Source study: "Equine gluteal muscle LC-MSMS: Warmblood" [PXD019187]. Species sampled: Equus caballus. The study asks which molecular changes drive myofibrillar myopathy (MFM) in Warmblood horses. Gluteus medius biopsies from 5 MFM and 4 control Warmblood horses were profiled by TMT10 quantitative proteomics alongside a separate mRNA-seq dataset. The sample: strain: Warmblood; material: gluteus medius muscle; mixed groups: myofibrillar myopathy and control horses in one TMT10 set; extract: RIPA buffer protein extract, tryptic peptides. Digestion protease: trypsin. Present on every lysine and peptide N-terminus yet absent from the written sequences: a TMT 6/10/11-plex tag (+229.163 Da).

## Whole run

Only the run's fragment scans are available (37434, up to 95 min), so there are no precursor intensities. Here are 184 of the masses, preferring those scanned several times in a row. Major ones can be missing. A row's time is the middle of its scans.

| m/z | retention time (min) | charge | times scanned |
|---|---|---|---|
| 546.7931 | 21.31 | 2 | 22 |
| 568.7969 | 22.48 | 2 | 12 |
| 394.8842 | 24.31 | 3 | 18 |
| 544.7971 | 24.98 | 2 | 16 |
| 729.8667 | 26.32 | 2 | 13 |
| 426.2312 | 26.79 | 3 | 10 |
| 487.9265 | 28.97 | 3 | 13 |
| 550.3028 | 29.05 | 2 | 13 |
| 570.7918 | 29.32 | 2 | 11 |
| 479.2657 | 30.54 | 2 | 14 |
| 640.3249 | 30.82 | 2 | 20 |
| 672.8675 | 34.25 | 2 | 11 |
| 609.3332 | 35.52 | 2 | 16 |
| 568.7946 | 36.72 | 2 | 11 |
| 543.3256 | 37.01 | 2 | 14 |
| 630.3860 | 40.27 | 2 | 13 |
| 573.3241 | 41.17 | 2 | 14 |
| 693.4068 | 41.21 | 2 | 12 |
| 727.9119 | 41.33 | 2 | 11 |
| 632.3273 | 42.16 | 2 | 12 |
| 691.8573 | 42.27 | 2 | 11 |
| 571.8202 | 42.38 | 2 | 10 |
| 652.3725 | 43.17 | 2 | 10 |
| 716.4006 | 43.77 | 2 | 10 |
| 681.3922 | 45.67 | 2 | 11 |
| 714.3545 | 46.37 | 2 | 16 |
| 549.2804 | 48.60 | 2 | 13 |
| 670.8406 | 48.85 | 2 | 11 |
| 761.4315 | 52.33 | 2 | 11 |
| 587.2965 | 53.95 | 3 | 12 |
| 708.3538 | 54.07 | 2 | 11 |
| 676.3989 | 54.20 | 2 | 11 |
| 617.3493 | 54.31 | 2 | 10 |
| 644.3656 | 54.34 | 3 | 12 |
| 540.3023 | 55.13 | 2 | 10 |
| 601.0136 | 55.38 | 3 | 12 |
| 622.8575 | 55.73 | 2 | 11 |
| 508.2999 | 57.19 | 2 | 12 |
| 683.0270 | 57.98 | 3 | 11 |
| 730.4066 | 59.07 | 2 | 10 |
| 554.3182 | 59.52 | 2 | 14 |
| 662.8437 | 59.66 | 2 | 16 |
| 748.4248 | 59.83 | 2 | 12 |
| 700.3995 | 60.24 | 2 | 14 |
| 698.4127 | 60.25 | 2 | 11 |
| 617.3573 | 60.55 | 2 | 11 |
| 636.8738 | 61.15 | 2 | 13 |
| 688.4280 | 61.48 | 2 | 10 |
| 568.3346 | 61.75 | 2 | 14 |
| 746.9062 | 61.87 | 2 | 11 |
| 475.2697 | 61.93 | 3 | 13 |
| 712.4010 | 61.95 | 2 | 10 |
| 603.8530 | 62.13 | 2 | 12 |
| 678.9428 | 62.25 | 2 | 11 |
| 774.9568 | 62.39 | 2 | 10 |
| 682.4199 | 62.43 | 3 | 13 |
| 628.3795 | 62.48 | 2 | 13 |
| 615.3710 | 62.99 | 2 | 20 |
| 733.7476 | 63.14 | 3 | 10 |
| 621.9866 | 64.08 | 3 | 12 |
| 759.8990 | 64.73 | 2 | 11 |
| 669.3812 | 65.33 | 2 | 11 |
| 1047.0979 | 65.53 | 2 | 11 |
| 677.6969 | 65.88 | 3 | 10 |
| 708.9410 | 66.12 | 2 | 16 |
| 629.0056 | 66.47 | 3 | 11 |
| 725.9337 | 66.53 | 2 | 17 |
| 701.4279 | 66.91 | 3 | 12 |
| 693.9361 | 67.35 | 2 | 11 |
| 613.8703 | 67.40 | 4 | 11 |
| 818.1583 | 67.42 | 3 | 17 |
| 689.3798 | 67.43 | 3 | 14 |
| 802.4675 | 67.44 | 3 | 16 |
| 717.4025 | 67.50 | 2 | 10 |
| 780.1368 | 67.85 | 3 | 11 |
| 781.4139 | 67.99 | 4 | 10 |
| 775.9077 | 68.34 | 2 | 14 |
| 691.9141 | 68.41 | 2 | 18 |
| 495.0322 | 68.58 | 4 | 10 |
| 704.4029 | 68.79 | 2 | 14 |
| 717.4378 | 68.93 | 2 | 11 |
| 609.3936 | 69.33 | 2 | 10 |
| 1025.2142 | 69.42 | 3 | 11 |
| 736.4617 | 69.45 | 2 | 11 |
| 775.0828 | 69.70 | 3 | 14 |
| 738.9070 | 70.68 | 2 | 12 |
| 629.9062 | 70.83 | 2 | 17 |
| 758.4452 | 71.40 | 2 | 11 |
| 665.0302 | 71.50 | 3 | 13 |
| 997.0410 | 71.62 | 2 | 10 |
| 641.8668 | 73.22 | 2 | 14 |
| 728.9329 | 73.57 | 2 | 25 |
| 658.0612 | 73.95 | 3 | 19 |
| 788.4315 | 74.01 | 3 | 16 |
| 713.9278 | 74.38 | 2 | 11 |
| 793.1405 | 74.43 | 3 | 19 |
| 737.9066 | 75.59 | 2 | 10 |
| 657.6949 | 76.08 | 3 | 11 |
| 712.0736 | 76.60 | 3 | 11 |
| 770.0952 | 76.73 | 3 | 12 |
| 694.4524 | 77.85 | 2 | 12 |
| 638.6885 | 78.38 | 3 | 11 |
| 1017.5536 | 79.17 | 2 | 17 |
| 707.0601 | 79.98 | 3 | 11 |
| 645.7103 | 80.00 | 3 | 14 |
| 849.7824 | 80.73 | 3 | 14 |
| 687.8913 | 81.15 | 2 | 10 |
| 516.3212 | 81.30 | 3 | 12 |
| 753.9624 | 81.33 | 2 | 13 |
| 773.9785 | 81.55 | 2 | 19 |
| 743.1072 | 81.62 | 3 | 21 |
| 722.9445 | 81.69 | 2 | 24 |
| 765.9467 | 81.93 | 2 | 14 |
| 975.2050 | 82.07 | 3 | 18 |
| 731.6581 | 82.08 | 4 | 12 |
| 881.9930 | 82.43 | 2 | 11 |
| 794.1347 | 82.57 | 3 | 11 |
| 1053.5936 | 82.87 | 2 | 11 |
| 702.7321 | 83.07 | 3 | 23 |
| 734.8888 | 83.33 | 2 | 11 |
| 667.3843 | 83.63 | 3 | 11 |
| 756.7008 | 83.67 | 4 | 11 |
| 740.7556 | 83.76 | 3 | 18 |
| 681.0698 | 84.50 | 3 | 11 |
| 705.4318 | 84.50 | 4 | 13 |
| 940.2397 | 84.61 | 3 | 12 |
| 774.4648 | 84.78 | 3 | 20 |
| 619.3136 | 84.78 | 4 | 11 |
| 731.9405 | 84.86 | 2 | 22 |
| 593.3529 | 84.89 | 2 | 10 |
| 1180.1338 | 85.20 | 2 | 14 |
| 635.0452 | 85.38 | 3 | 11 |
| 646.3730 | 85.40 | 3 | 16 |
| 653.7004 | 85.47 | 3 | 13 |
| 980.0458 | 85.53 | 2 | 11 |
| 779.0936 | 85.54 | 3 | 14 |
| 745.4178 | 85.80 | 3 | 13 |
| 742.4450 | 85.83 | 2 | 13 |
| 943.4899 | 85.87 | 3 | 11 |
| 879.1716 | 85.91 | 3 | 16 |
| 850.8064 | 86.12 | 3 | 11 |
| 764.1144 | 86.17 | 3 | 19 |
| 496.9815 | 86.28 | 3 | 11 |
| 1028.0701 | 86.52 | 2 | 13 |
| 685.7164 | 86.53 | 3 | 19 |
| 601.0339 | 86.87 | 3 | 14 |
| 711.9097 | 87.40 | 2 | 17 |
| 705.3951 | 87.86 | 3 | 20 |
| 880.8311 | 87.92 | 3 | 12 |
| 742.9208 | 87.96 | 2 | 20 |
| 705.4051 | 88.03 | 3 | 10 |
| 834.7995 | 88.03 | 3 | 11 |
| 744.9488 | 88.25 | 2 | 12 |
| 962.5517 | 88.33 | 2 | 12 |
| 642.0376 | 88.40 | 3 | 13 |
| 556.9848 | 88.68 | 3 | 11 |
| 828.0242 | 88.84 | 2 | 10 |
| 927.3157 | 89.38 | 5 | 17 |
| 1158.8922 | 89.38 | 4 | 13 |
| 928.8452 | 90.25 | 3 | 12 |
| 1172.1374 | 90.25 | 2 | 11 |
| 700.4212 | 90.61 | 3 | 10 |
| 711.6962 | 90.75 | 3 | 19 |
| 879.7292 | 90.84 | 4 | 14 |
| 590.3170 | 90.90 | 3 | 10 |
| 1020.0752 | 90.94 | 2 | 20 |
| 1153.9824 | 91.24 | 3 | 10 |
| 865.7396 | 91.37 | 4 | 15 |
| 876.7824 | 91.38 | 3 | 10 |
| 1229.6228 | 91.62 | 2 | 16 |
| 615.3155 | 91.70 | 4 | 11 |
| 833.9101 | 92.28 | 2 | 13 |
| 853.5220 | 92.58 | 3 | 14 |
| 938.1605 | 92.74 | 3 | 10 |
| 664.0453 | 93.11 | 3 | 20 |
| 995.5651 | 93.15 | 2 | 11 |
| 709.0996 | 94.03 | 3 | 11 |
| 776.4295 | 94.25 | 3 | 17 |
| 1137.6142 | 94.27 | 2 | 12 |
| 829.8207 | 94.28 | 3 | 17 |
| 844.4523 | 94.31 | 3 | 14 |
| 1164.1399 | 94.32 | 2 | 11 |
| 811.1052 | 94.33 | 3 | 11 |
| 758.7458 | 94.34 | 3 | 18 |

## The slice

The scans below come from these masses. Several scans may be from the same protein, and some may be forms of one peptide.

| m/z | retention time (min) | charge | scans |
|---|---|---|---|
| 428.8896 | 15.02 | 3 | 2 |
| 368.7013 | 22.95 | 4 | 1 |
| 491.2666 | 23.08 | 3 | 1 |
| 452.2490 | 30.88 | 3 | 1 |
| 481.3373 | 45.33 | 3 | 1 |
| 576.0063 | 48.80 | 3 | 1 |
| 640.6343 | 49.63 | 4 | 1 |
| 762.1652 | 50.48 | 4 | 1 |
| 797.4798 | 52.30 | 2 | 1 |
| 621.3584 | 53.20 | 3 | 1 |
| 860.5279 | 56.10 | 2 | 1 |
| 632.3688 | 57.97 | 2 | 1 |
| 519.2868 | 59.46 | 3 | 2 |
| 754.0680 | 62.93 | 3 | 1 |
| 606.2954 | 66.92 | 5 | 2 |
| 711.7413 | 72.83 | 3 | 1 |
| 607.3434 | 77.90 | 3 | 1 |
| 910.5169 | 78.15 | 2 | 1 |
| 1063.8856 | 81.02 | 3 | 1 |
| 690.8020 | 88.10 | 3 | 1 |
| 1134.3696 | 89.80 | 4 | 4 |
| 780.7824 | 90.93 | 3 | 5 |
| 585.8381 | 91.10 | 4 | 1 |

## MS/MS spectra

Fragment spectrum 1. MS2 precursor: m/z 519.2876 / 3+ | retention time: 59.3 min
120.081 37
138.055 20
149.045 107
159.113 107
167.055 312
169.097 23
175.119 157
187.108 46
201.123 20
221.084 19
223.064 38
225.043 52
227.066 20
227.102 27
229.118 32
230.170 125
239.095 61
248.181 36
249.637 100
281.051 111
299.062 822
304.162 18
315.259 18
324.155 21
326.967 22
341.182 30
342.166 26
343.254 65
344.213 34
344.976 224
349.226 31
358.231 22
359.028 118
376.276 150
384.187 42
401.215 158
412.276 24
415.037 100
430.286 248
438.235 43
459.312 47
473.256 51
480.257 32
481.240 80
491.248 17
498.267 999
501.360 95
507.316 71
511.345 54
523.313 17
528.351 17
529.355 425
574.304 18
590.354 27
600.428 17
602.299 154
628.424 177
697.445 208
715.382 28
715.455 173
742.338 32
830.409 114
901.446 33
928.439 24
Candidate peptides:
1. LSVVSVEDPPER	very high
Fragment matches: 159.113 = internal SV-28 | 169.097 = internal SV-18 | 175.119 = y1 | 187.108 = internal SV | 201.123 = internal VE-28 | 227.102 = internal PE | 229.118 = internal VE | 230.170 = tag ion | 249.637 = y4(2+) | 304.162 = y2 | 315.259 = a1 | 324.155 = internal PPE | 343.254 = b1 | 384.187 = y3-17 | 401.215 = y3 | 412.276 = b2-18 | 430.286 = b2 | 480.257 = y4-18 | 481.240 = y4-17 | 498.267 = y4 | 501.360 = a3 | 511.345 = b3-18 | 529.355 = b3 | 600.428 = a4 | 628.424 = b4 | 697.445 = b5-18 | 715.455 = b5 | 742.338 = y6 | 928.439 = y8

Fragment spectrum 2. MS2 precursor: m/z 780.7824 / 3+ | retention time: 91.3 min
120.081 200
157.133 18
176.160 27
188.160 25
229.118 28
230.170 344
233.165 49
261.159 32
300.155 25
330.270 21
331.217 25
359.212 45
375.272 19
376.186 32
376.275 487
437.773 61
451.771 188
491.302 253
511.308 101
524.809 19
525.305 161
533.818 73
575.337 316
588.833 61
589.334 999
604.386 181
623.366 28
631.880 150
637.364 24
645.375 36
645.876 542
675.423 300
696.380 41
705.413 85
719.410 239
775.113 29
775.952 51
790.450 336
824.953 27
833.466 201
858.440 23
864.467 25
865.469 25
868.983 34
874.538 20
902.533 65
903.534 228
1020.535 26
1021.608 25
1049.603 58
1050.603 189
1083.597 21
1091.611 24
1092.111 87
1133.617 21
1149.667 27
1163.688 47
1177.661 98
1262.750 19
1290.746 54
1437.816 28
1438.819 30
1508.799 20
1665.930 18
Candidate peptides:
1. EKGEFQLFLDALDK	very high
Fragment matches: 120.081 = imm(F) | 229.118 = internal LD | 230.170 = tag ion | 233.165 = internal LF-28 | 261.159 = internal LF | 300.155 = internal LDA | 331.217 = a1 | 359.212 = b1 | 376.186 = internal FLD | 376.275 = y1 | 451.771 = b4(2+) | 491.302 = y2 | 525.305 = b5(2+) | 589.334 = b6(2+) | 604.386 = y3 | 637.364 = b7-17(2+) | 645.876 = b7(2+) | 675.423 = y4 | 719.410 = b8(2+) | 775.113 = p-17(3+) | 775.952 = b9(2+) | 790.450 = y5 | 824.953 = b10-17(2+) | 833.466 = b10(2+) | 868.983 = b11(2+) | 874.538 = a4 | 902.533 = b4 | 903.534 = y6 | 1021.608 = a5 | 1049.603 = b5 | 1050.603 = y7 | 1149.667 = a6 | 1163.688 = y8 | 1177.661 = b6 | 1262.750 = a7 | 1290.746 = b7 | 1437.816 = b8 | 1438.819 = y10 | 1665.930 = b10

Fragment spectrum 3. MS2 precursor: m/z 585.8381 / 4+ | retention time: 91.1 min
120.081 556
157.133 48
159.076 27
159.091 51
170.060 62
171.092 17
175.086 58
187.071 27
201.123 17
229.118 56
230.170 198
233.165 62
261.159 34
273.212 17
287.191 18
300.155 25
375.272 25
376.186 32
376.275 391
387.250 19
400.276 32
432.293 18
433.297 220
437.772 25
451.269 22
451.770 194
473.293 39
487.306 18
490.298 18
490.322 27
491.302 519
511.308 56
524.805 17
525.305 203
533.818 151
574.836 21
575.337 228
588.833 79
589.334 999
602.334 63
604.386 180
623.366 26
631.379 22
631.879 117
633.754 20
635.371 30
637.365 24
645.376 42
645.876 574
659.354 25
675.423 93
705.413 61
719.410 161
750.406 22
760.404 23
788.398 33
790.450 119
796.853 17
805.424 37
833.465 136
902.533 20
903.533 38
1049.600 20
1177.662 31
Same neutral mass as scan 2, in a different charge state and at about the same time. The peaks in common include that scan's b8(2+), b10(2+), y1, y2, y3, y4, y5 and y6.
Candidate peptides:
1. EKGEFQLFLDALDK	very high
Fragment matches: 120.081 = imm(F) | 159.076 = internal GE-28 | 187.071 = internal GE | 201.123 = internal LD-28 | 229.118 = internal LD | 230.170 = tag ion | 233.165 = internal LF-28 | 261.159 = internal LF | 300.155 = internal LDA | 376.186 = internal FLD | 376.275 = y1 | 387.250 = b3(2+) | 451.770 = b4(2+) | 473.293 = y2-18 | 491.302 = y2 | 525.305 = b5(2+) | 589.334 = b6(2+) | 604.386 = y3 | 637.365 = b7-17(2+) | 645.876 = b7(2+) | 675.423 = y4 | 719.410 = b8(2+) | 790.450 = y5 | 833.465 = b10(2+) | 902.533 = b4 | 903.533 = y6 | 1049.600 = b5 | 1177.662 = b6

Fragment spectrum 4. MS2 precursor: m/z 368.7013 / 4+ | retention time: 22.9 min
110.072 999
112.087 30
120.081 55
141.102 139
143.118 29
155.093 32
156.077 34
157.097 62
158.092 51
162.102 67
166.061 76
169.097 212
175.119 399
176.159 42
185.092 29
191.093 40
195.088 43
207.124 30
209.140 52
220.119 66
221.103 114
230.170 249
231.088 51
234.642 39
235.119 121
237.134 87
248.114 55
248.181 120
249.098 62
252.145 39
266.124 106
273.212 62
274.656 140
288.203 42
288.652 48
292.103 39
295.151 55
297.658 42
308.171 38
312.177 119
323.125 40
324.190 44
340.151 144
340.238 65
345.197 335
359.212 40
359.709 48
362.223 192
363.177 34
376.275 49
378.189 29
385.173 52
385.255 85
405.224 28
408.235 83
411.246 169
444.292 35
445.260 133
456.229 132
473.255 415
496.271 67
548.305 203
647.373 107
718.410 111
Candidate peptides:
1. DQPSPAVHVHR	very high
Fragment matches: 110.072 = imm(H) | 112.087 = imm(R-17) | 141.102 = internal PA-28 | 157.097 = internal PS-28 | 158.092 = y1-17 | 169.097 = internal PA | 175.119 = y1 | 185.092 = internal PS | 209.140 = internal VH-28 | 230.170 = tag ion | 237.134 = internal VH | 274.656 = y4(2+) | 295.151 = y2-17 | 308.171 = internal AVH | 312.177 = y2 | 324.190 = y5(2+) | 345.197 = b1 | 359.709 = y6(2+) | 405.224 = internal PAVH | 408.235 = y7(2+) | 411.246 = y3 | 445.260 = a2 | 456.229 = b2-17 | 473.255 = b2 | 548.305 = y4 | 647.373 = y5 | 718.410 = y6

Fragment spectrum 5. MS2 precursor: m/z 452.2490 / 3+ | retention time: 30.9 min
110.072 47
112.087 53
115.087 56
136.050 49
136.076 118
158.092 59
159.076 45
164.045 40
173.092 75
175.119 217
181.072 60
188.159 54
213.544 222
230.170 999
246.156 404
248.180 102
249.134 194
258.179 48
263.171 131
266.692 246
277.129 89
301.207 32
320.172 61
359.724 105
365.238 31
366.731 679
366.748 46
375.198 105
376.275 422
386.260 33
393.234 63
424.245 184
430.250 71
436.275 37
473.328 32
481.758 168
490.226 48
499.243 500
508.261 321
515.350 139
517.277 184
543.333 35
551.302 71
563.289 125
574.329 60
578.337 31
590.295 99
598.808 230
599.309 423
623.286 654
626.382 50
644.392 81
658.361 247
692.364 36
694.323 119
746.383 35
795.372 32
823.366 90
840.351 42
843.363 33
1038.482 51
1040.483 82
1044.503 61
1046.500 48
Candidate peptides:
1. YDDAERK	very high
Fragment matches: 112.087 = imm(R-17) | 136.076 = imm(Y) | 230.170 = tag ion | 258.179 = y2-17(2+) | 266.692 = y2(2+) | 365.238 = a1 | 366.731 = y4(2+) | 376.275 = y1 | 393.234 = b1 | 424.245 = y5(2+) | 481.758 = y6(2+) | 508.261 = b2 | 515.350 = y2-17 | 623.286 = b3 | 644.392 = y3-17 | 694.323 = b4 | 795.372 = a5 | 823.366 = b5

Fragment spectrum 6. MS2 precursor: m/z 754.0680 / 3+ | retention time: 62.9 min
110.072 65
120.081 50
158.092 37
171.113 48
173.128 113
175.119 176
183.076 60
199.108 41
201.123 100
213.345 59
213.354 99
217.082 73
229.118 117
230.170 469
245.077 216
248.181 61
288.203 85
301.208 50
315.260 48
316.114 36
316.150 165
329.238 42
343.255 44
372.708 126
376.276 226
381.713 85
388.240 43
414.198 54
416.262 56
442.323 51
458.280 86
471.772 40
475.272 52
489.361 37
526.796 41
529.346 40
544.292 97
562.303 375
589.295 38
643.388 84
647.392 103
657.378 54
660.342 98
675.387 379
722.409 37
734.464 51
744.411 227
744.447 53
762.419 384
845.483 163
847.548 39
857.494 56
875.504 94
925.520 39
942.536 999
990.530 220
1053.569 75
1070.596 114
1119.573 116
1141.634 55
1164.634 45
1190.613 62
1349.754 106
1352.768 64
Candidate peptides:
1. ASSSISIDEAQPTTNIQIR	very high
Fragment matches: 158.092 = y1-17 | 171.113 = internal PT-28 | 173.128 = internal SI-28 | 175.119 = y1 | 199.108 = internal PT | 201.123 = internal SI | 217.082 = internal DE-28 | 229.118 = internal ID | 230.170 = tag ion | 245.077 = internal DE | 288.203 = y2 | 301.208 = b1 | 316.114 = internal DEA | 316.150 = internal SID | 388.240 = b2 | 414.198 = internal PTTN | 416.262 = y3 | 471.772 = y8(2+) | 475.272 = b3 | 526.796 = y9-18(2+) | 529.346 = y4 | 544.292 = b4-18 | 562.303 = b4 | 643.388 = y5 | 647.392 = a5 | 657.378 = b5-18 | 675.387 = b5 | 744.411 = b6-18 | 762.419 = b6 | 845.483 = y7 | 857.494 = b7-18 | 875.504 = b7 | 942.536 = y8 | 990.530 = b8 | 1053.569 = y9-17 | 1070.596 = y9 | 1119.573 = b9 | 1141.634 = y10 | 1190.613 = b10

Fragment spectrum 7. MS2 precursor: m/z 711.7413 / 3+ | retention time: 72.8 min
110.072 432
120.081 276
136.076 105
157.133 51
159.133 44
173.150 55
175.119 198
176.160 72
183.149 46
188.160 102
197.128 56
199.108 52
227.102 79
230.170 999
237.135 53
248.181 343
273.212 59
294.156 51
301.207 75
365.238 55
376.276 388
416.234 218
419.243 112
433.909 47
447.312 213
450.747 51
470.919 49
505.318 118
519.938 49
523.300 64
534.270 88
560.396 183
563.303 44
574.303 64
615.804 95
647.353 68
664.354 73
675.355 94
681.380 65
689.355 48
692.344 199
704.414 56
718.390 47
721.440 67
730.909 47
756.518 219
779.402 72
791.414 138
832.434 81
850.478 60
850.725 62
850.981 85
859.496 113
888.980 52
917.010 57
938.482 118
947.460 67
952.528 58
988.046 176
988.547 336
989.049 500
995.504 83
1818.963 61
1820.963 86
Candidate peptides:
1. ADFEVFGPREPVLAK	very high
Fragment matches: 120.081 = imm(F) | 230.170 = tag ion | 273.212 = a1 | 301.207 = b1 | 376.276 = y1 | 416.234 = b2 | 447.312 = y2 | 560.396 = y3 | 563.303 = b3 | 664.354 = a4 | 689.355 = b10(2+) | 692.344 = b4 | 721.440 = y11(2+) | 756.518 = y5 | 791.414 = b5 | 850.981 = y13-17(2+) | 859.496 = y13(2+) | 917.010 = y14(2+) | 938.482 = b6 | 995.504 = b7

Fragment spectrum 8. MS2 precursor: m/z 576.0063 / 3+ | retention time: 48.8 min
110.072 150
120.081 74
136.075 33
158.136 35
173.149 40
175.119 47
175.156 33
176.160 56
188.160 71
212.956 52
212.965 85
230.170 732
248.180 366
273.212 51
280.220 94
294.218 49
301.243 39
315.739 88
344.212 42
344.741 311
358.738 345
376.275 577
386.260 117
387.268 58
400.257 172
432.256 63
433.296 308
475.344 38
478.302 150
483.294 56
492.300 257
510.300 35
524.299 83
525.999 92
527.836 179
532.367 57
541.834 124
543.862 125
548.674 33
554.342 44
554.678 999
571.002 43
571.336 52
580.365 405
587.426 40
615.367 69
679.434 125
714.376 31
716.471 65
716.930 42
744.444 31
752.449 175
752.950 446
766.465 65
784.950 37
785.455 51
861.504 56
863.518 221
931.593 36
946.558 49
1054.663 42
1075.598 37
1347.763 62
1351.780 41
Candidate peptides:
1. KEM(+15.99)PSVFGK	very high
Fragment matches: 120.081 = imm(F) | 230.170 = tag ion | 294.218 = b1(2+) | 358.738 = b2(2+) | 376.275 = y1 | 432.256 = b3(2+) | 433.296 = y2 | 524.299 = b5(2+) | 554.678 = p-64(3+) | 580.365 = y3 | 587.426 = b1 | 679.434 = y4 | 716.471 = b2 | 766.465 = y5 | 863.518 = p(2+) | 946.558 = y7-64 | 1075.598 = y8-64

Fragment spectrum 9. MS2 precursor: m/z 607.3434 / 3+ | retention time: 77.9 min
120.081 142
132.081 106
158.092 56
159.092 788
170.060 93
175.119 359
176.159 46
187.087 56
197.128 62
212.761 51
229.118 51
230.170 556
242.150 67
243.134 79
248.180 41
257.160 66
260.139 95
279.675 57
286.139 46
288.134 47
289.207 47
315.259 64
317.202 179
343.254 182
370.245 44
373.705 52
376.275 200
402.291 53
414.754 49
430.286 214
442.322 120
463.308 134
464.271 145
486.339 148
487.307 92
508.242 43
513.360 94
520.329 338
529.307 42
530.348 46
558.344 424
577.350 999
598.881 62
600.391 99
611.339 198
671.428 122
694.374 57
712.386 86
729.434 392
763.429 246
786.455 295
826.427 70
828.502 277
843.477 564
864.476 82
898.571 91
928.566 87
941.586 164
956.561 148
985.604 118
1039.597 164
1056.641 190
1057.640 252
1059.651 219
Candidate peptides:
1. SIQLDGLTWGGSK	very high
Fragment matches: 159.092 = imm(W) | 229.118 = internal LD | 230.170 = tag ion | 242.150 = internal IQ | 260.139 = internal TW-28 | 286.139 = internal LDG | 288.134 = internal TW | 289.207 = a1 | 317.202 = b1 | 373.705 = y5-17(2+) | 376.275 = y1 | 402.291 = a2 | 430.286 = b2 | 463.308 = y2 | 520.329 = y3 | 530.348 = a3 | 558.344 = b3 | 577.350 = y4 | 671.428 = b4 | 763.429 = y5 | 786.455 = b5 | 843.477 = b6 | 864.476 = y6 | 928.566 = a7 | 956.561 = b7 | 1039.597 = b8-18
Likely also present: SGLLEVLVR, charge 2, m/z 607.88; its peaks: 175.119 = y1 | 486.339 = y4 | 487.307 = b3 | 600.391 = b4 | 729.434 = b5 | 828.502 = b6 | 898.571 = y8 | 941.586 = b7

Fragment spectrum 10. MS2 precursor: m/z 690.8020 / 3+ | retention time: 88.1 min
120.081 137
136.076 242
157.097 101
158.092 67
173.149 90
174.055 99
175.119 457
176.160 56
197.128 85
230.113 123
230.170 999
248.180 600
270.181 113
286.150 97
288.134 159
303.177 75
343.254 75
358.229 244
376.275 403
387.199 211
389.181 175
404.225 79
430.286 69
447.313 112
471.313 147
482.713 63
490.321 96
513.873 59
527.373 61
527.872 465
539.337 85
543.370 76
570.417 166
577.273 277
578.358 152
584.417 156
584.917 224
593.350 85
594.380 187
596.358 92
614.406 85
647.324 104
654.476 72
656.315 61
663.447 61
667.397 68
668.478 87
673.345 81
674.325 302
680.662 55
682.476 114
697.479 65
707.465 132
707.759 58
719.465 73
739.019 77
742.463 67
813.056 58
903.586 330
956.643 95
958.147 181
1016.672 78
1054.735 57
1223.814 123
Candidate peptides:
1. QLILKLPVIFAK	very high
Fragment matches: 120.081 = imm(F) | 230.170 = tag ion | 358.229 = b1 | 376.275 = y1 | 430.286 = y2-17 | 447.313 = y2 | 471.313 = b2 | 527.872 = b5(2+) | 594.380 = y3 | 682.476 = b8(2+) | 697.479 = b4 | 707.465 = y4 | 739.019 = b9(2+) | 903.586 = y6 | 1016.672 = y7 | 1054.735 = b5

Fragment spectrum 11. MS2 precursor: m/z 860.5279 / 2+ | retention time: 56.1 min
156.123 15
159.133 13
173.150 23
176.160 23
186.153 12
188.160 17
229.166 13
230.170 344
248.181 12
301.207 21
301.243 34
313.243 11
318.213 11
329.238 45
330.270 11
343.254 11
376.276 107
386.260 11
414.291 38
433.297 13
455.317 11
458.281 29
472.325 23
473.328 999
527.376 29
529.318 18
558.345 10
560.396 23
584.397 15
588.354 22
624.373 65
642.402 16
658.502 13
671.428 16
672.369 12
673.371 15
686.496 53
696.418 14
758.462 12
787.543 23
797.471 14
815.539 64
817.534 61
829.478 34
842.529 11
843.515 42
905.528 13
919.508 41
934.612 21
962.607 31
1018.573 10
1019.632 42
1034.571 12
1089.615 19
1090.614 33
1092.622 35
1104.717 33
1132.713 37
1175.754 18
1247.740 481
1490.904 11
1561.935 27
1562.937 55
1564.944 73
Candidate peptides:
1. VKEFGIDPK	very high
Fragment matches: 230.170 = tag ion | 301.243 = a1 | 329.238 = b1 | 376.276 = y1 | 455.317 = y2-18 | 473.328 = y2 | 558.345 = b6-17(2+) | 588.354 = y3 | 624.373 = b7(2+) | 658.502 = a2 | 686.496 = b2 | 696.418 = y8(2+) | 758.462 = y5 | 787.543 = a3 | 815.539 = b3 | 905.528 = y6 | 934.612 = a4 | 962.607 = b4 | 1019.632 = b5 | 1034.571 = y7 | 1104.717 = a6 | 1132.713 = b6 | 1247.740 = b7

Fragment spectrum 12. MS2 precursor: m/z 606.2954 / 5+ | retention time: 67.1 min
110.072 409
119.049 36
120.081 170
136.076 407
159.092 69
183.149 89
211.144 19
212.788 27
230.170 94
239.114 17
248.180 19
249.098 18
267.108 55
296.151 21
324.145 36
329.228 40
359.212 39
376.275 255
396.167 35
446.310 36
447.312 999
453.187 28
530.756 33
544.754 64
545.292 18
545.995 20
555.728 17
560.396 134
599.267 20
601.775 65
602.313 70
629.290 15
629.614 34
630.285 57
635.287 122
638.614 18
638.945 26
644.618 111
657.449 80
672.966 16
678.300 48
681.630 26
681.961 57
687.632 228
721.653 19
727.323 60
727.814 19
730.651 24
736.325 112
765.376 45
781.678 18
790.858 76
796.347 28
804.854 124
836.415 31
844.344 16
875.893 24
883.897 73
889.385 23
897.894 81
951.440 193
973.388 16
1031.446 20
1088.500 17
Candidate peptides:
1. EWGYADHNGPDHWHEFYPIAK	very high
Fragment matches: 110.072 = imm(H) | 120.081 = imm(F) | 136.076 = imm(Y) | 159.092 = imm(W) | 183.149 = internal PI-28 | 211.144 = internal PI | 230.170 = tag ion | 239.114 = internal HE-28 | 249.098 = internal HE-18 | 267.108 = internal HE | 296.151 = internal HW-28 | 324.145 = internal HW | 329.228 = y4(2+) | 359.212 = b1 | 376.275 = y1 | 447.312 = y2 | 453.187 = internal WHE | 544.754 = b7(2+) | 545.292 = b2 | 560.396 = y3 | 601.775 = b8(2+) | 602.313 = b3 | 630.285 = b9(2+) | 644.618 = b14(3+) | 657.449 = y4 | 687.632 = b15(3+) | 727.323 = b11-18(2+) | 727.814 = b11-17(2+) | 736.325 = b11(2+) | 765.376 = b4 | 796.347 = b12-17(2+) | 804.854 = b12(2+) | 836.415 = b5 | 889.385 = b13-17(2+) | 897.894 = b13(2+) | 951.440 = b6 | 1088.500 = b7

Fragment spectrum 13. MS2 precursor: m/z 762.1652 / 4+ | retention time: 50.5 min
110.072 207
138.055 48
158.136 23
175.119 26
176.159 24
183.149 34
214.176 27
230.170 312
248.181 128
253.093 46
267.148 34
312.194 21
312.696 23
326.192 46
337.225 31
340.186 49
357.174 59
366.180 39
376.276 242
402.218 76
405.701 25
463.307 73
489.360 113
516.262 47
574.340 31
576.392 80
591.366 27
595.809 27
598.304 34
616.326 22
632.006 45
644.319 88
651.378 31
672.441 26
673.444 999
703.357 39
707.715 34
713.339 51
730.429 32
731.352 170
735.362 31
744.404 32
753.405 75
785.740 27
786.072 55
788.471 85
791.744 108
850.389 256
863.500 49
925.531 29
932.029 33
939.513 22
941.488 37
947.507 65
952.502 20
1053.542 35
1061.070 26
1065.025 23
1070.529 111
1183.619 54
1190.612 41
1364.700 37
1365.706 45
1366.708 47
Candidate peptides:
1. GDNQSPIELHTKDINHDPSLK	very high
Fragment matches: 110.072 = imm(H) | 230.170 = tag ion | 253.093 = internal HD | 337.225 = y4(2+) | 340.186 = internal PIE | 376.276 = y1 | 402.218 = b2 | 489.360 = y2 | 516.262 = b3 | 574.340 = internal TKD | 576.392 = y3 | 616.326 = a4 | 632.006 = b13(3+) | 644.319 = b4 | 673.444 = y4 | 703.357 = a5 | 707.715 = b15(3+) | 713.339 = b5-18 | 731.352 = b5 | 753.405 = b16(3+) | 788.471 = y5 | 791.744 = b17(3+) | 863.500 = y11(2+) | 925.531 = y6 | 932.029 = y12(2+) | 941.488 = b7 | 947.507 = b13(2+) | 1061.070 = b15(2+) | 1070.529 = b8 | 1183.619 = b9

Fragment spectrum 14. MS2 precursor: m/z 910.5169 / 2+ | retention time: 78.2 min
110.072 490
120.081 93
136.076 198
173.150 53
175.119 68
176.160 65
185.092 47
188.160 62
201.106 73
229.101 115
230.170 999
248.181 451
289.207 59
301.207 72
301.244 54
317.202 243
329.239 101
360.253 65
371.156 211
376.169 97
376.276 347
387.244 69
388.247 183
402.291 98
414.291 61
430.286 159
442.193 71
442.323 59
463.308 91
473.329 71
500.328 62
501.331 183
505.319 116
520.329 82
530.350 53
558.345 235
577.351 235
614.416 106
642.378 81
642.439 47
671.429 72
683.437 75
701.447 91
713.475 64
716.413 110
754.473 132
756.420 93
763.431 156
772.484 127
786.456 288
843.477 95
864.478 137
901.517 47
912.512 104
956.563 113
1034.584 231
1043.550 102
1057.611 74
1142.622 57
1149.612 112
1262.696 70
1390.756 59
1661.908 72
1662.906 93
The same neutral mass as scan 9, at another charge and at about the same time. The peaks in common include that scan's b6, b7, y1, y2, y3, y4, y5 and y6.
Candidate peptides:
1. SIQLDGLTWGGSK	very high
Fragment matches: 230.170 = tag ion | 289.207 = a1 | 317.202 = b1 | 376.276 = y1 | 402.291 = a2 | 430.286 = b2 | 463.308 = y2 | 520.329 = y3 | 530.350 = a3 | 558.345 = b3 | 577.351 = y4 | 671.429 = b4 | 763.431 = y5 | 786.456 = b5 | 843.477 = b6 | 864.478 = y6 | 901.517 = p-18(2+) | 956.563 = b7 | 1034.584 = y8 | 1057.611 = b8 | 1149.612 = y9 | 1262.696 = y10 | 1390.756 = y11

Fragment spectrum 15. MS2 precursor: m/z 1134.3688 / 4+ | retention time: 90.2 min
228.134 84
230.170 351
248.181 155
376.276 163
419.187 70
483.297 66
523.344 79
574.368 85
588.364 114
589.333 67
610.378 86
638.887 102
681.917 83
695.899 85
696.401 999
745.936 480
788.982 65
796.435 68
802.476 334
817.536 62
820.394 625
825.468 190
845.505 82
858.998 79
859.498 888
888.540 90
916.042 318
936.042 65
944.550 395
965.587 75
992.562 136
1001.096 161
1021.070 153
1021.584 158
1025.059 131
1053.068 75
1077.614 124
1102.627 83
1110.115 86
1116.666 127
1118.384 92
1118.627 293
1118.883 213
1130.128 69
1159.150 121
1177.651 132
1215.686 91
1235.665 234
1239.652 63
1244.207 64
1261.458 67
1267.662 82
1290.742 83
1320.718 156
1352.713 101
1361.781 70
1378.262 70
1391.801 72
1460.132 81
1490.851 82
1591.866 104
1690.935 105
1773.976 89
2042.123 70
Candidate peptides:
1. GYTGKPITDVINIGIGGSDLGPLM(+15.99)VTEALKPYSSGGPR	very high
Fragment matches: 228.134 = internal IN | 230.170 = tag ion | 483.297 = b5(2+) | 588.364 = b7(2+) | 589.333 = y9(2+) | 638.887 = b8(2+) | 696.401 = b9(2+) | 745.936 = b10(2+) | 796.435 = y13(2+) | 802.476 = b11(2+) | 820.394 = y8 | 859.498 = b12(2+) | 916.042 = b13(2+) | 936.042 = b14-17(2+) | 944.550 = b14(2+) | 965.587 = b5 | 1001.096 = b15(2+) | 1021.070 = y18-64(2+) | 1021.584 = y18-64(2+)+i | 1053.068 = y18(2+) | 1118.384 = p-64(4+) | 1118.627 = p-64(4+)+i | 1118.883 = p-64(4+)+2i | 1130.128 = p-17(4+) | 1159.150 = b19(2+) | 1177.651 = y9 | 1215.686 = b20(2+) | 1235.665 = y23-64(2+) | 1244.207 = b21(2+) | 1267.662 = y23(2+) | 1290.742 = y10 | 1320.718 = y25-64(2+) | 1352.713 = y25(2+) | 1361.781 = y11 | 1391.801 = b9 | 1490.851 = b10 | 1591.866 = y13 | 1690.935 = y14 | 1773.976 = y15-64

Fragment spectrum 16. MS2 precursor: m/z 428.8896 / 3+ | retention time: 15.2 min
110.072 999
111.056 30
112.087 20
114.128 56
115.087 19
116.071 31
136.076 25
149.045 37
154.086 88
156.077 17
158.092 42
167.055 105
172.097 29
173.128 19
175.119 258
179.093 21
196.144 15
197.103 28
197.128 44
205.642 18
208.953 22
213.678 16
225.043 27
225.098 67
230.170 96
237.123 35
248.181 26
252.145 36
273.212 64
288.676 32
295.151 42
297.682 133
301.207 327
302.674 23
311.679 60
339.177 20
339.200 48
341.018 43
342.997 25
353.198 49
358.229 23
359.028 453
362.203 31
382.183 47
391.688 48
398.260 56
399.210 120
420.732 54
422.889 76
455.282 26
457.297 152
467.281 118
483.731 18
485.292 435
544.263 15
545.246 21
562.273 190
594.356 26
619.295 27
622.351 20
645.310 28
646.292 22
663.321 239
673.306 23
Candidate peptides:
1. APSHTYSHR	very high
Fragment matches: 110.072 = imm(H) | 112.087 = imm(R-17) | 136.076 = imm(Y) | 158.092 = y1-17 | 175.119 = y1 | 197.103 = internal SH-28 | 225.098 = internal SH | 230.170 = tag ion | 273.212 = a1 | 295.151 = y2-17 | 301.207 = b1 | 302.674 = b4-18(2+) | 311.679 = b4(2+) | 353.198 = b5-18(2+) | 362.203 = b5(2+) | 382.183 = y3-17 | 391.688 = y6-18(2+) | 398.260 = b2 | 399.210 = y3 | 422.889 = p-18(3+) | 457.297 = a3 | 467.281 = b3-18 | 483.731 = y8-18(2+) | 485.292 = b3 | 544.263 = y4-18 | 545.246 = y4-17 | 562.273 = y4 | 594.356 = a4 | 622.351 = b4 | 645.310 = y5-18 | 646.292 = y5-17 | 663.321 = y5

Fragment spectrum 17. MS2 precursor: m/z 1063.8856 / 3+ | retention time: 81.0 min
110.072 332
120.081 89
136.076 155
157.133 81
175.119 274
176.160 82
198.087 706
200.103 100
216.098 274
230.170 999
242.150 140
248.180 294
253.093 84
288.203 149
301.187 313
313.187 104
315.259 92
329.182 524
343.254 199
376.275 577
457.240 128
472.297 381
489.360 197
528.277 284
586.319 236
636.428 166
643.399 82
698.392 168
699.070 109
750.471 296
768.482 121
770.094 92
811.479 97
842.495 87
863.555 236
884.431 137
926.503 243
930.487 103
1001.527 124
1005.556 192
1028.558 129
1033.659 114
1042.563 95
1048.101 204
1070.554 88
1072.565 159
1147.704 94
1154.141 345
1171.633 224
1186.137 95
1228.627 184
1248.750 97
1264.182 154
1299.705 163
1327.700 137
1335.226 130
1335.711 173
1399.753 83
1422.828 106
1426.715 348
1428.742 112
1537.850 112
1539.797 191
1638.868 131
Candidate peptides:
1. IEPELDGSSAVTSHDSSTNGLINFIK	very high
Fragment matches: 110.072 = imm(H) | 120.081 = imm(F) | 230.170 = tag ion | 315.259 = a1 | 343.254 = b1 | 376.275 = y1 | 472.297 = b2 | 489.360 = y2 | 636.428 = y3 | 698.392 = b4 | 750.471 = y4 | 811.479 = b5 | 863.555 = y5 | 884.431 = b15(2+) | 926.503 = b6 | 1033.659 = y7 | 1042.563 = a8 | 1070.554 = b8 | 1147.704 = y8 | 1228.627 = b10 | 1248.750 = y9 | 1299.705 = a11 | 1327.700 = b11 | 1422.828 = y11 | 1428.742 = b12 | 1537.850 = y12

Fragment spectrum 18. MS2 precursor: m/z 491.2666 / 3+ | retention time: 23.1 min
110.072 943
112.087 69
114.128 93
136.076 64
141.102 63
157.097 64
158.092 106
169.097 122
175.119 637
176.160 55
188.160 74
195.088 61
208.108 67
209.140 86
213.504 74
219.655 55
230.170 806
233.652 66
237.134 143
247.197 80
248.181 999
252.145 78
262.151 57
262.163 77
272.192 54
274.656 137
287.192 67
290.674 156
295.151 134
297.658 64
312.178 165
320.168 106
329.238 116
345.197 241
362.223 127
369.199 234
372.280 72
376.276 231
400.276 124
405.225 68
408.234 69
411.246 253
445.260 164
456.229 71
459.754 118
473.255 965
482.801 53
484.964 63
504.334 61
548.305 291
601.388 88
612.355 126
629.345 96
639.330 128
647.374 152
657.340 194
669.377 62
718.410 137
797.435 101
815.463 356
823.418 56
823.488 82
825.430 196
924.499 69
Same neutral mass as scan 4, in a different charge state and at about the same time. Shared peaks include scan 4's y1, y2, y3, y4, y4(2+), y5, y6 and y7(2+).
Candidate peptides:
1. DQPSPAVHVHR	very high
Fragment matches: 110.072 = imm(H) | 112.087 = imm(R-17) | 141.102 = internal PA-28 | 158.092 = y1-17 | 169.097 = internal PA | 175.119 = y1 | 209.140 = internal VH-28 | 230.170 = tag ion | 237.134 = internal VH | 274.656 = y4(2+) | 295.151 = y2-17 | 312.178 = y2 | 345.197 = b1 | 405.225 = internal PAVH | 408.234 = y7(2+) | 411.246 = y3 | 445.260 = a2 | 456.229 = b2-17 | 473.255 = b2 | 548.305 = y4 | 629.345 = a4 | 639.330 = b4-18 | 647.374 = y5 | 657.340 = b4 | 718.410 = y6 | 797.435 = a6 | 815.463 = y7 | 825.430 = b6 | 924.499 = b7

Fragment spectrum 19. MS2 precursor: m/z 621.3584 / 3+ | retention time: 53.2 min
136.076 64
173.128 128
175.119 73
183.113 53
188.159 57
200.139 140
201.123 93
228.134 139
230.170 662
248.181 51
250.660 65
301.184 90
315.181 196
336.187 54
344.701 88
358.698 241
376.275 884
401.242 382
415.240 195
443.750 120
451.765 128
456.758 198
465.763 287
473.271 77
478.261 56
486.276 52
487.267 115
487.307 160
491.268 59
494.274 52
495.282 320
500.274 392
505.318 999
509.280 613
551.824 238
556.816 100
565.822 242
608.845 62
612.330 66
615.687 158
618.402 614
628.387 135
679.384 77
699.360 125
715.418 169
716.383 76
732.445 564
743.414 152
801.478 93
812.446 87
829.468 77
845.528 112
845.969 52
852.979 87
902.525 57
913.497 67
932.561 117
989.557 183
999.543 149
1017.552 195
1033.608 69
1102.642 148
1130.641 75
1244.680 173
Candidate peptides:
1. RNESLTSLNLEK	very high
Fragment matches: 173.128 = internal SL-28 | 183.113 = internal SL-18 | 200.139 = internal LN-28 | 201.123 = internal SL | 228.134 = internal LN | 230.170 = tag ion | 250.660 = b2(2+) | 315.181 = b3(2+) | 358.698 = b4(2+) | 376.275 = y1 | 415.240 = b5(2+) | 456.758 = b6-18(2+) | 465.763 = b6(2+) | 487.307 = y2-18 | 500.274 = b7-18(2+) | 505.318 = y2 | 509.280 = b7(2+) | 556.816 = b8-18(2+) | 565.822 = b8(2+) | 612.330 = b3-17 | 615.687 = p-17(3+) | 618.402 = y3 | 679.384 = b10(2+) | 699.360 = b4-17 | 715.418 = y4-17 | 716.383 = b4 | 732.445 = y4 | 801.478 = a5 | 812.446 = b5-17 | 829.468 = b5 | 845.528 = y5 | 913.497 = b6-17 | 932.561 = y6 | 989.557 = a7 | 999.543 = b7-18 | 1017.552 = b7 | 1033.608 = y7 | 1102.642 = a8 | 1130.641 = b8 | 1244.680 = b9

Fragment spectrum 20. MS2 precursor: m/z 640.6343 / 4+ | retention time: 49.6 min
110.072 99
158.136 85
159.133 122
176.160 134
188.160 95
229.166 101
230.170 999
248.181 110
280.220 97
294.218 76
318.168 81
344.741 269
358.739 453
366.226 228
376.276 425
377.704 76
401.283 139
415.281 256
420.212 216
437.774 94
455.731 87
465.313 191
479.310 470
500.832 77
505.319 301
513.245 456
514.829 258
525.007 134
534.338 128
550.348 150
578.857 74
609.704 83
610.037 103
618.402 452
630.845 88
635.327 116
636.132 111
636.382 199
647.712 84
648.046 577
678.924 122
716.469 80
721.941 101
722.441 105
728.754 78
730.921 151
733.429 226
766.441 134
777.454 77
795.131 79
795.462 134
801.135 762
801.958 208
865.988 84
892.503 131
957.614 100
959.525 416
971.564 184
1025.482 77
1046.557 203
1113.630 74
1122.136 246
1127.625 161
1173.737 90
Candidate peptides:
1. KELQAAGKSPEDIEK	very high
Fragment matches: 230.170 = tag ion | 294.218 = b1(2+) | 358.739 = b2(2+) | 376.276 = y1 | 415.281 = b3(2+) | 479.310 = b4(2+) | 505.319 = y2 | 514.829 = b5(2+) | 534.338 = b9(3+) | 550.348 = b6(2+) | 578.857 = b7(2+) | 609.704 = b11(3+) | 610.037 = b11(3+)+i | 618.402 = y3 | 636.132 = p-18(4+) | 636.382 = p-17(4+) | 648.046 = b12(3+) | 716.469 = b2 | 728.754 = b14(3+) | 730.921 = y9(2+) | 733.429 = y4 | 766.441 = y10(2+) | 801.958 = y11(2+) | 865.988 = y12(2+) | 957.614 = b4 | 959.525 = y6 | 971.564 = b12(2+) | 1046.557 = y7

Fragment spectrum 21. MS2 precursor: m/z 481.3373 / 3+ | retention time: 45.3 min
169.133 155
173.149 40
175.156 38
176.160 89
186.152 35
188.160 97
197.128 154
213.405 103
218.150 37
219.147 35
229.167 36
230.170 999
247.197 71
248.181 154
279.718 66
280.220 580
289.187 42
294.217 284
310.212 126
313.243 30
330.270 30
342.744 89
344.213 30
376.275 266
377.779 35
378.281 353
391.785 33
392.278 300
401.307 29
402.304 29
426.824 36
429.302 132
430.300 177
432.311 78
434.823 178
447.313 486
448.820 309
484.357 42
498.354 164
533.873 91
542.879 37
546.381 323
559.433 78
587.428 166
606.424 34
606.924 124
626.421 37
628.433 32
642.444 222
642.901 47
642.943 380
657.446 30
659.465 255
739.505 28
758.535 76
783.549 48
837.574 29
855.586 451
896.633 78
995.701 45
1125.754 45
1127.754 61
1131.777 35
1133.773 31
Candidate peptides:
1. KPVLVAK	very high
Fragment matches: 169.133 = internal PV-28 | 197.128 = internal PV | 230.170 = tag ion | 294.217 = b1(2+) | 310.212 = internal PVL | 342.744 = b2(2+) | 376.275 = y1 | 392.278 = b3(2+) | 429.302 = y2-18 | 447.313 = y2 | 448.820 = b4(2+) | 498.354 = b5(2+) | 533.873 = b6(2+) | 546.381 = y3 | 559.433 = a1 | 587.428 = b1 | 642.444 = y4-17 | 659.465 = y4 | 758.535 = y5 | 783.549 = b3 | 855.586 = y6 | 896.633 = b4 | 995.701 = b5

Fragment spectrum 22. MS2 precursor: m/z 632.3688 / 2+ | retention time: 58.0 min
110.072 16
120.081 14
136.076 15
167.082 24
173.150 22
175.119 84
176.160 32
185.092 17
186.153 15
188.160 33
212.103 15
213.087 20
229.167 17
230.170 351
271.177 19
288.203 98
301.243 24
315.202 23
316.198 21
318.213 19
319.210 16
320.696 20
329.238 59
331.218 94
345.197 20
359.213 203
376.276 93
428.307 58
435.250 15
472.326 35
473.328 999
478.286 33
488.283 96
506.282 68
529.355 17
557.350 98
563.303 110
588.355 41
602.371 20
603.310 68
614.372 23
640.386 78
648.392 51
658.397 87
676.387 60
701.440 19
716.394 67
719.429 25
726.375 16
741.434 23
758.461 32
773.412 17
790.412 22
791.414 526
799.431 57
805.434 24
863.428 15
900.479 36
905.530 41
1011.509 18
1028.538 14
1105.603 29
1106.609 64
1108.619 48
Compared with scan 11, this peptide measures about 456.32 Da lighter. Shared peaks include scan 11's y1, y2, y3, y5 and y6. Moved by the same mass: that scan's b3 to 359.213 (b1 here), b4 to 506.282 (b2 here), b5 to 563.303 (b3 here), b6 to 676.387 (b4 here), b7 to 791.414 (b5 here).
Candidate peptides:
1. EFGIDPK	very high
Fragment matches: 120.081 = imm(F) | 185.092 = internal DP-28 | 213.087 = internal DP | 230.170 = tag ion | 331.218 = a1 | 359.213 = b1 | 376.276 = y1 | 473.328 = y2 | 478.286 = a2 | 506.282 = b2 | 563.303 = b3 | 588.355 = y3 | 648.392 = a4 | 676.387 = b4 | 701.440 = y4 | 741.434 = y5-17 | 758.461 = y5 | 791.414 = b5 | 905.530 = y6
Likely also present: VVETM(+15.99)QTM(+15.99)LDAEIR, charge 3, m/z 632.99; its peaks: 175.119 = y1 | 288.203 = y2 | 428.307 = b2 | 488.283 = y4 | 557.350 = b3 | 603.310 = y5 | 658.397 = b4 | 716.394 = y6 | 805.434 = b5 | 863.428 = y7

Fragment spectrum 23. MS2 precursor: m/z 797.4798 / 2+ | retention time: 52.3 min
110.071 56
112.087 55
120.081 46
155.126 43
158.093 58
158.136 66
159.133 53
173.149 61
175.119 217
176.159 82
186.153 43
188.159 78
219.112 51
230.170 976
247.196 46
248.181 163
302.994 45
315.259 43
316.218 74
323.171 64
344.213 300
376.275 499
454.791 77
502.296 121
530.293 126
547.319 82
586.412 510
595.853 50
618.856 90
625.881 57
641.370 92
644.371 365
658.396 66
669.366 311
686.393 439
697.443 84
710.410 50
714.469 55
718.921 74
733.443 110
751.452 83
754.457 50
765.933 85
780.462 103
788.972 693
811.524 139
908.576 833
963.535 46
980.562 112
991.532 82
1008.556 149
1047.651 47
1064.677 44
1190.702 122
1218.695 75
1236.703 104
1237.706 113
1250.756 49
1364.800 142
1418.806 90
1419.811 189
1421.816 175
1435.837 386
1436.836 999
Candidate peptides:
1. NWRPPQPLK	very high
Fragment matches: 112.087 = imm(R-17) | 230.170 = tag ion | 316.218 = a1 | 323.171 = internal PPQ | 344.213 = b1 | 376.275 = y1 | 454.791 = y6(2+) | 502.296 = a2 | 530.293 = b2 | 586.412 = y3 | 625.881 = y8(2+) | 658.396 = a3 | 669.366 = b3-17 | 686.393 = b3 | 697.443 = y4-17 | 714.469 = y4 | 788.972 = p-17(2+) | 811.524 = y5 | 908.576 = y6 | 980.562 = a6 | 991.532 = b6-17 | 1008.556 = b6 | 1047.651 = y7-17 | 1064.677 = y7 | 1190.702 = a8 | 1218.695 = b8 | 1250.756 = y8

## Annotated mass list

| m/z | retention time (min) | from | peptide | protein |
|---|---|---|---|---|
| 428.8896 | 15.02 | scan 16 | APSHTYSHR | FAM162A |
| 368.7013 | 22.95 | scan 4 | DQPSPAVHVHR | Ig-like domain-containing protein (A0A3Q2GX00) |
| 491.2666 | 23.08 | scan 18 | DQPSPAVHVHR | Ig-like domain-containing protein (A0A3Q2GX00) |
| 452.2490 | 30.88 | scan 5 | YDDAERK | EEF1D |
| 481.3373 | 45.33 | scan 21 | KPVLVAK | EEF1D |
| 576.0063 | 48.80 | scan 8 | KEM(+15.99)PSVFGK | EHD2 |
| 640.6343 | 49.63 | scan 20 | KELQAAGKSPEDIEK | GPI |
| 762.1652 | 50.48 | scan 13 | GDNQSPIELHTKDINHDPSLK | CA3 |
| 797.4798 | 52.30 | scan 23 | NWRPPQPLK | CA3 |
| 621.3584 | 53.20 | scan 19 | RNESLTSLNLEK | FAM162A |
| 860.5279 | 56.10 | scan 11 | VKEFGIDPK | GPI |
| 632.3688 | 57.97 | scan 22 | EFGIDPK | GPI |
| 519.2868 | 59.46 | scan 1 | LSVVSVEDPPER | ETFB |
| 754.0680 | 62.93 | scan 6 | ASSSISIDEAQPTTNIQIR | NSFL1C |
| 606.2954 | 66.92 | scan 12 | EWGYADHNGPDHWHEFYPIAK | CA3 |
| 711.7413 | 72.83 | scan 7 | ADFEVFGPREPVLAK | Ig-like domain-containing protein (A0A3Q2GX00) |
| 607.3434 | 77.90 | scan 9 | SIQLDGLTWGGSK | EEF1D |
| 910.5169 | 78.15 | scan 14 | SIQLDGLTWGGSK | EEF1D |
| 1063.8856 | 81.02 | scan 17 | IEPELDGSSAVTSHDSSTNGLINFIK | GPI |
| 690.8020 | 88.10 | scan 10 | QLILKLPVIFAK | EHD2 |
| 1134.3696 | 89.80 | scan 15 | GYTGKPITDVINIGIGGSDLGPLM(+15.99)VTEALKPYSSGGPR | GPI |
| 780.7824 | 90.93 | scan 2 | EKGEFQLFLDALDK | CA3 |
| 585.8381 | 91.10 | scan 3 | EKGEFQLFLDALDK | CA3 |

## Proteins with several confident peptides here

- Scans 2, 3, 12, 13 and 23: 4 peptides of Carbonic anhydrase 3 (CA3, P07450). These scans cover residues 4-45, 152-165 and 243-251 of its 260 residues.
- Scans 4, 7 and 18: 2 peptides of Ig-like domain-containing protein (LOC100061707, A0A3Q2GX00). These scans cover residues 35-49 and 76-86 of its 283 residues.
- Scans 5, 9, 14 and 21: 3 peptides of Elongation factor 1-delta (EEF1D, A0A9L0TU59). These scans cover residues 470-476, 640-646 and 671-683 of its 732 residues.
- Scans 8 and 10: 2 peptides of EH domain containing 2 (EHD2, A0A9L0RQ67). These scans cover residues 316-324 and 330-341 of its 621 residues.
- Scans 11, 15, 17, 20 and 22: 5 peptides of Glucose-6-phosphate isomerase (GPI, A0A9L0SXU9). These scans cover residues 231-268, 341-349, 535-549 and 613-638 of its 646 residues.
- Scans 16 and 19: 2 peptides of Protein FAM162A (FAM162A, A0A9L0QZR9). These scans cover residues 71-79 and 150-161 of its 176 residues.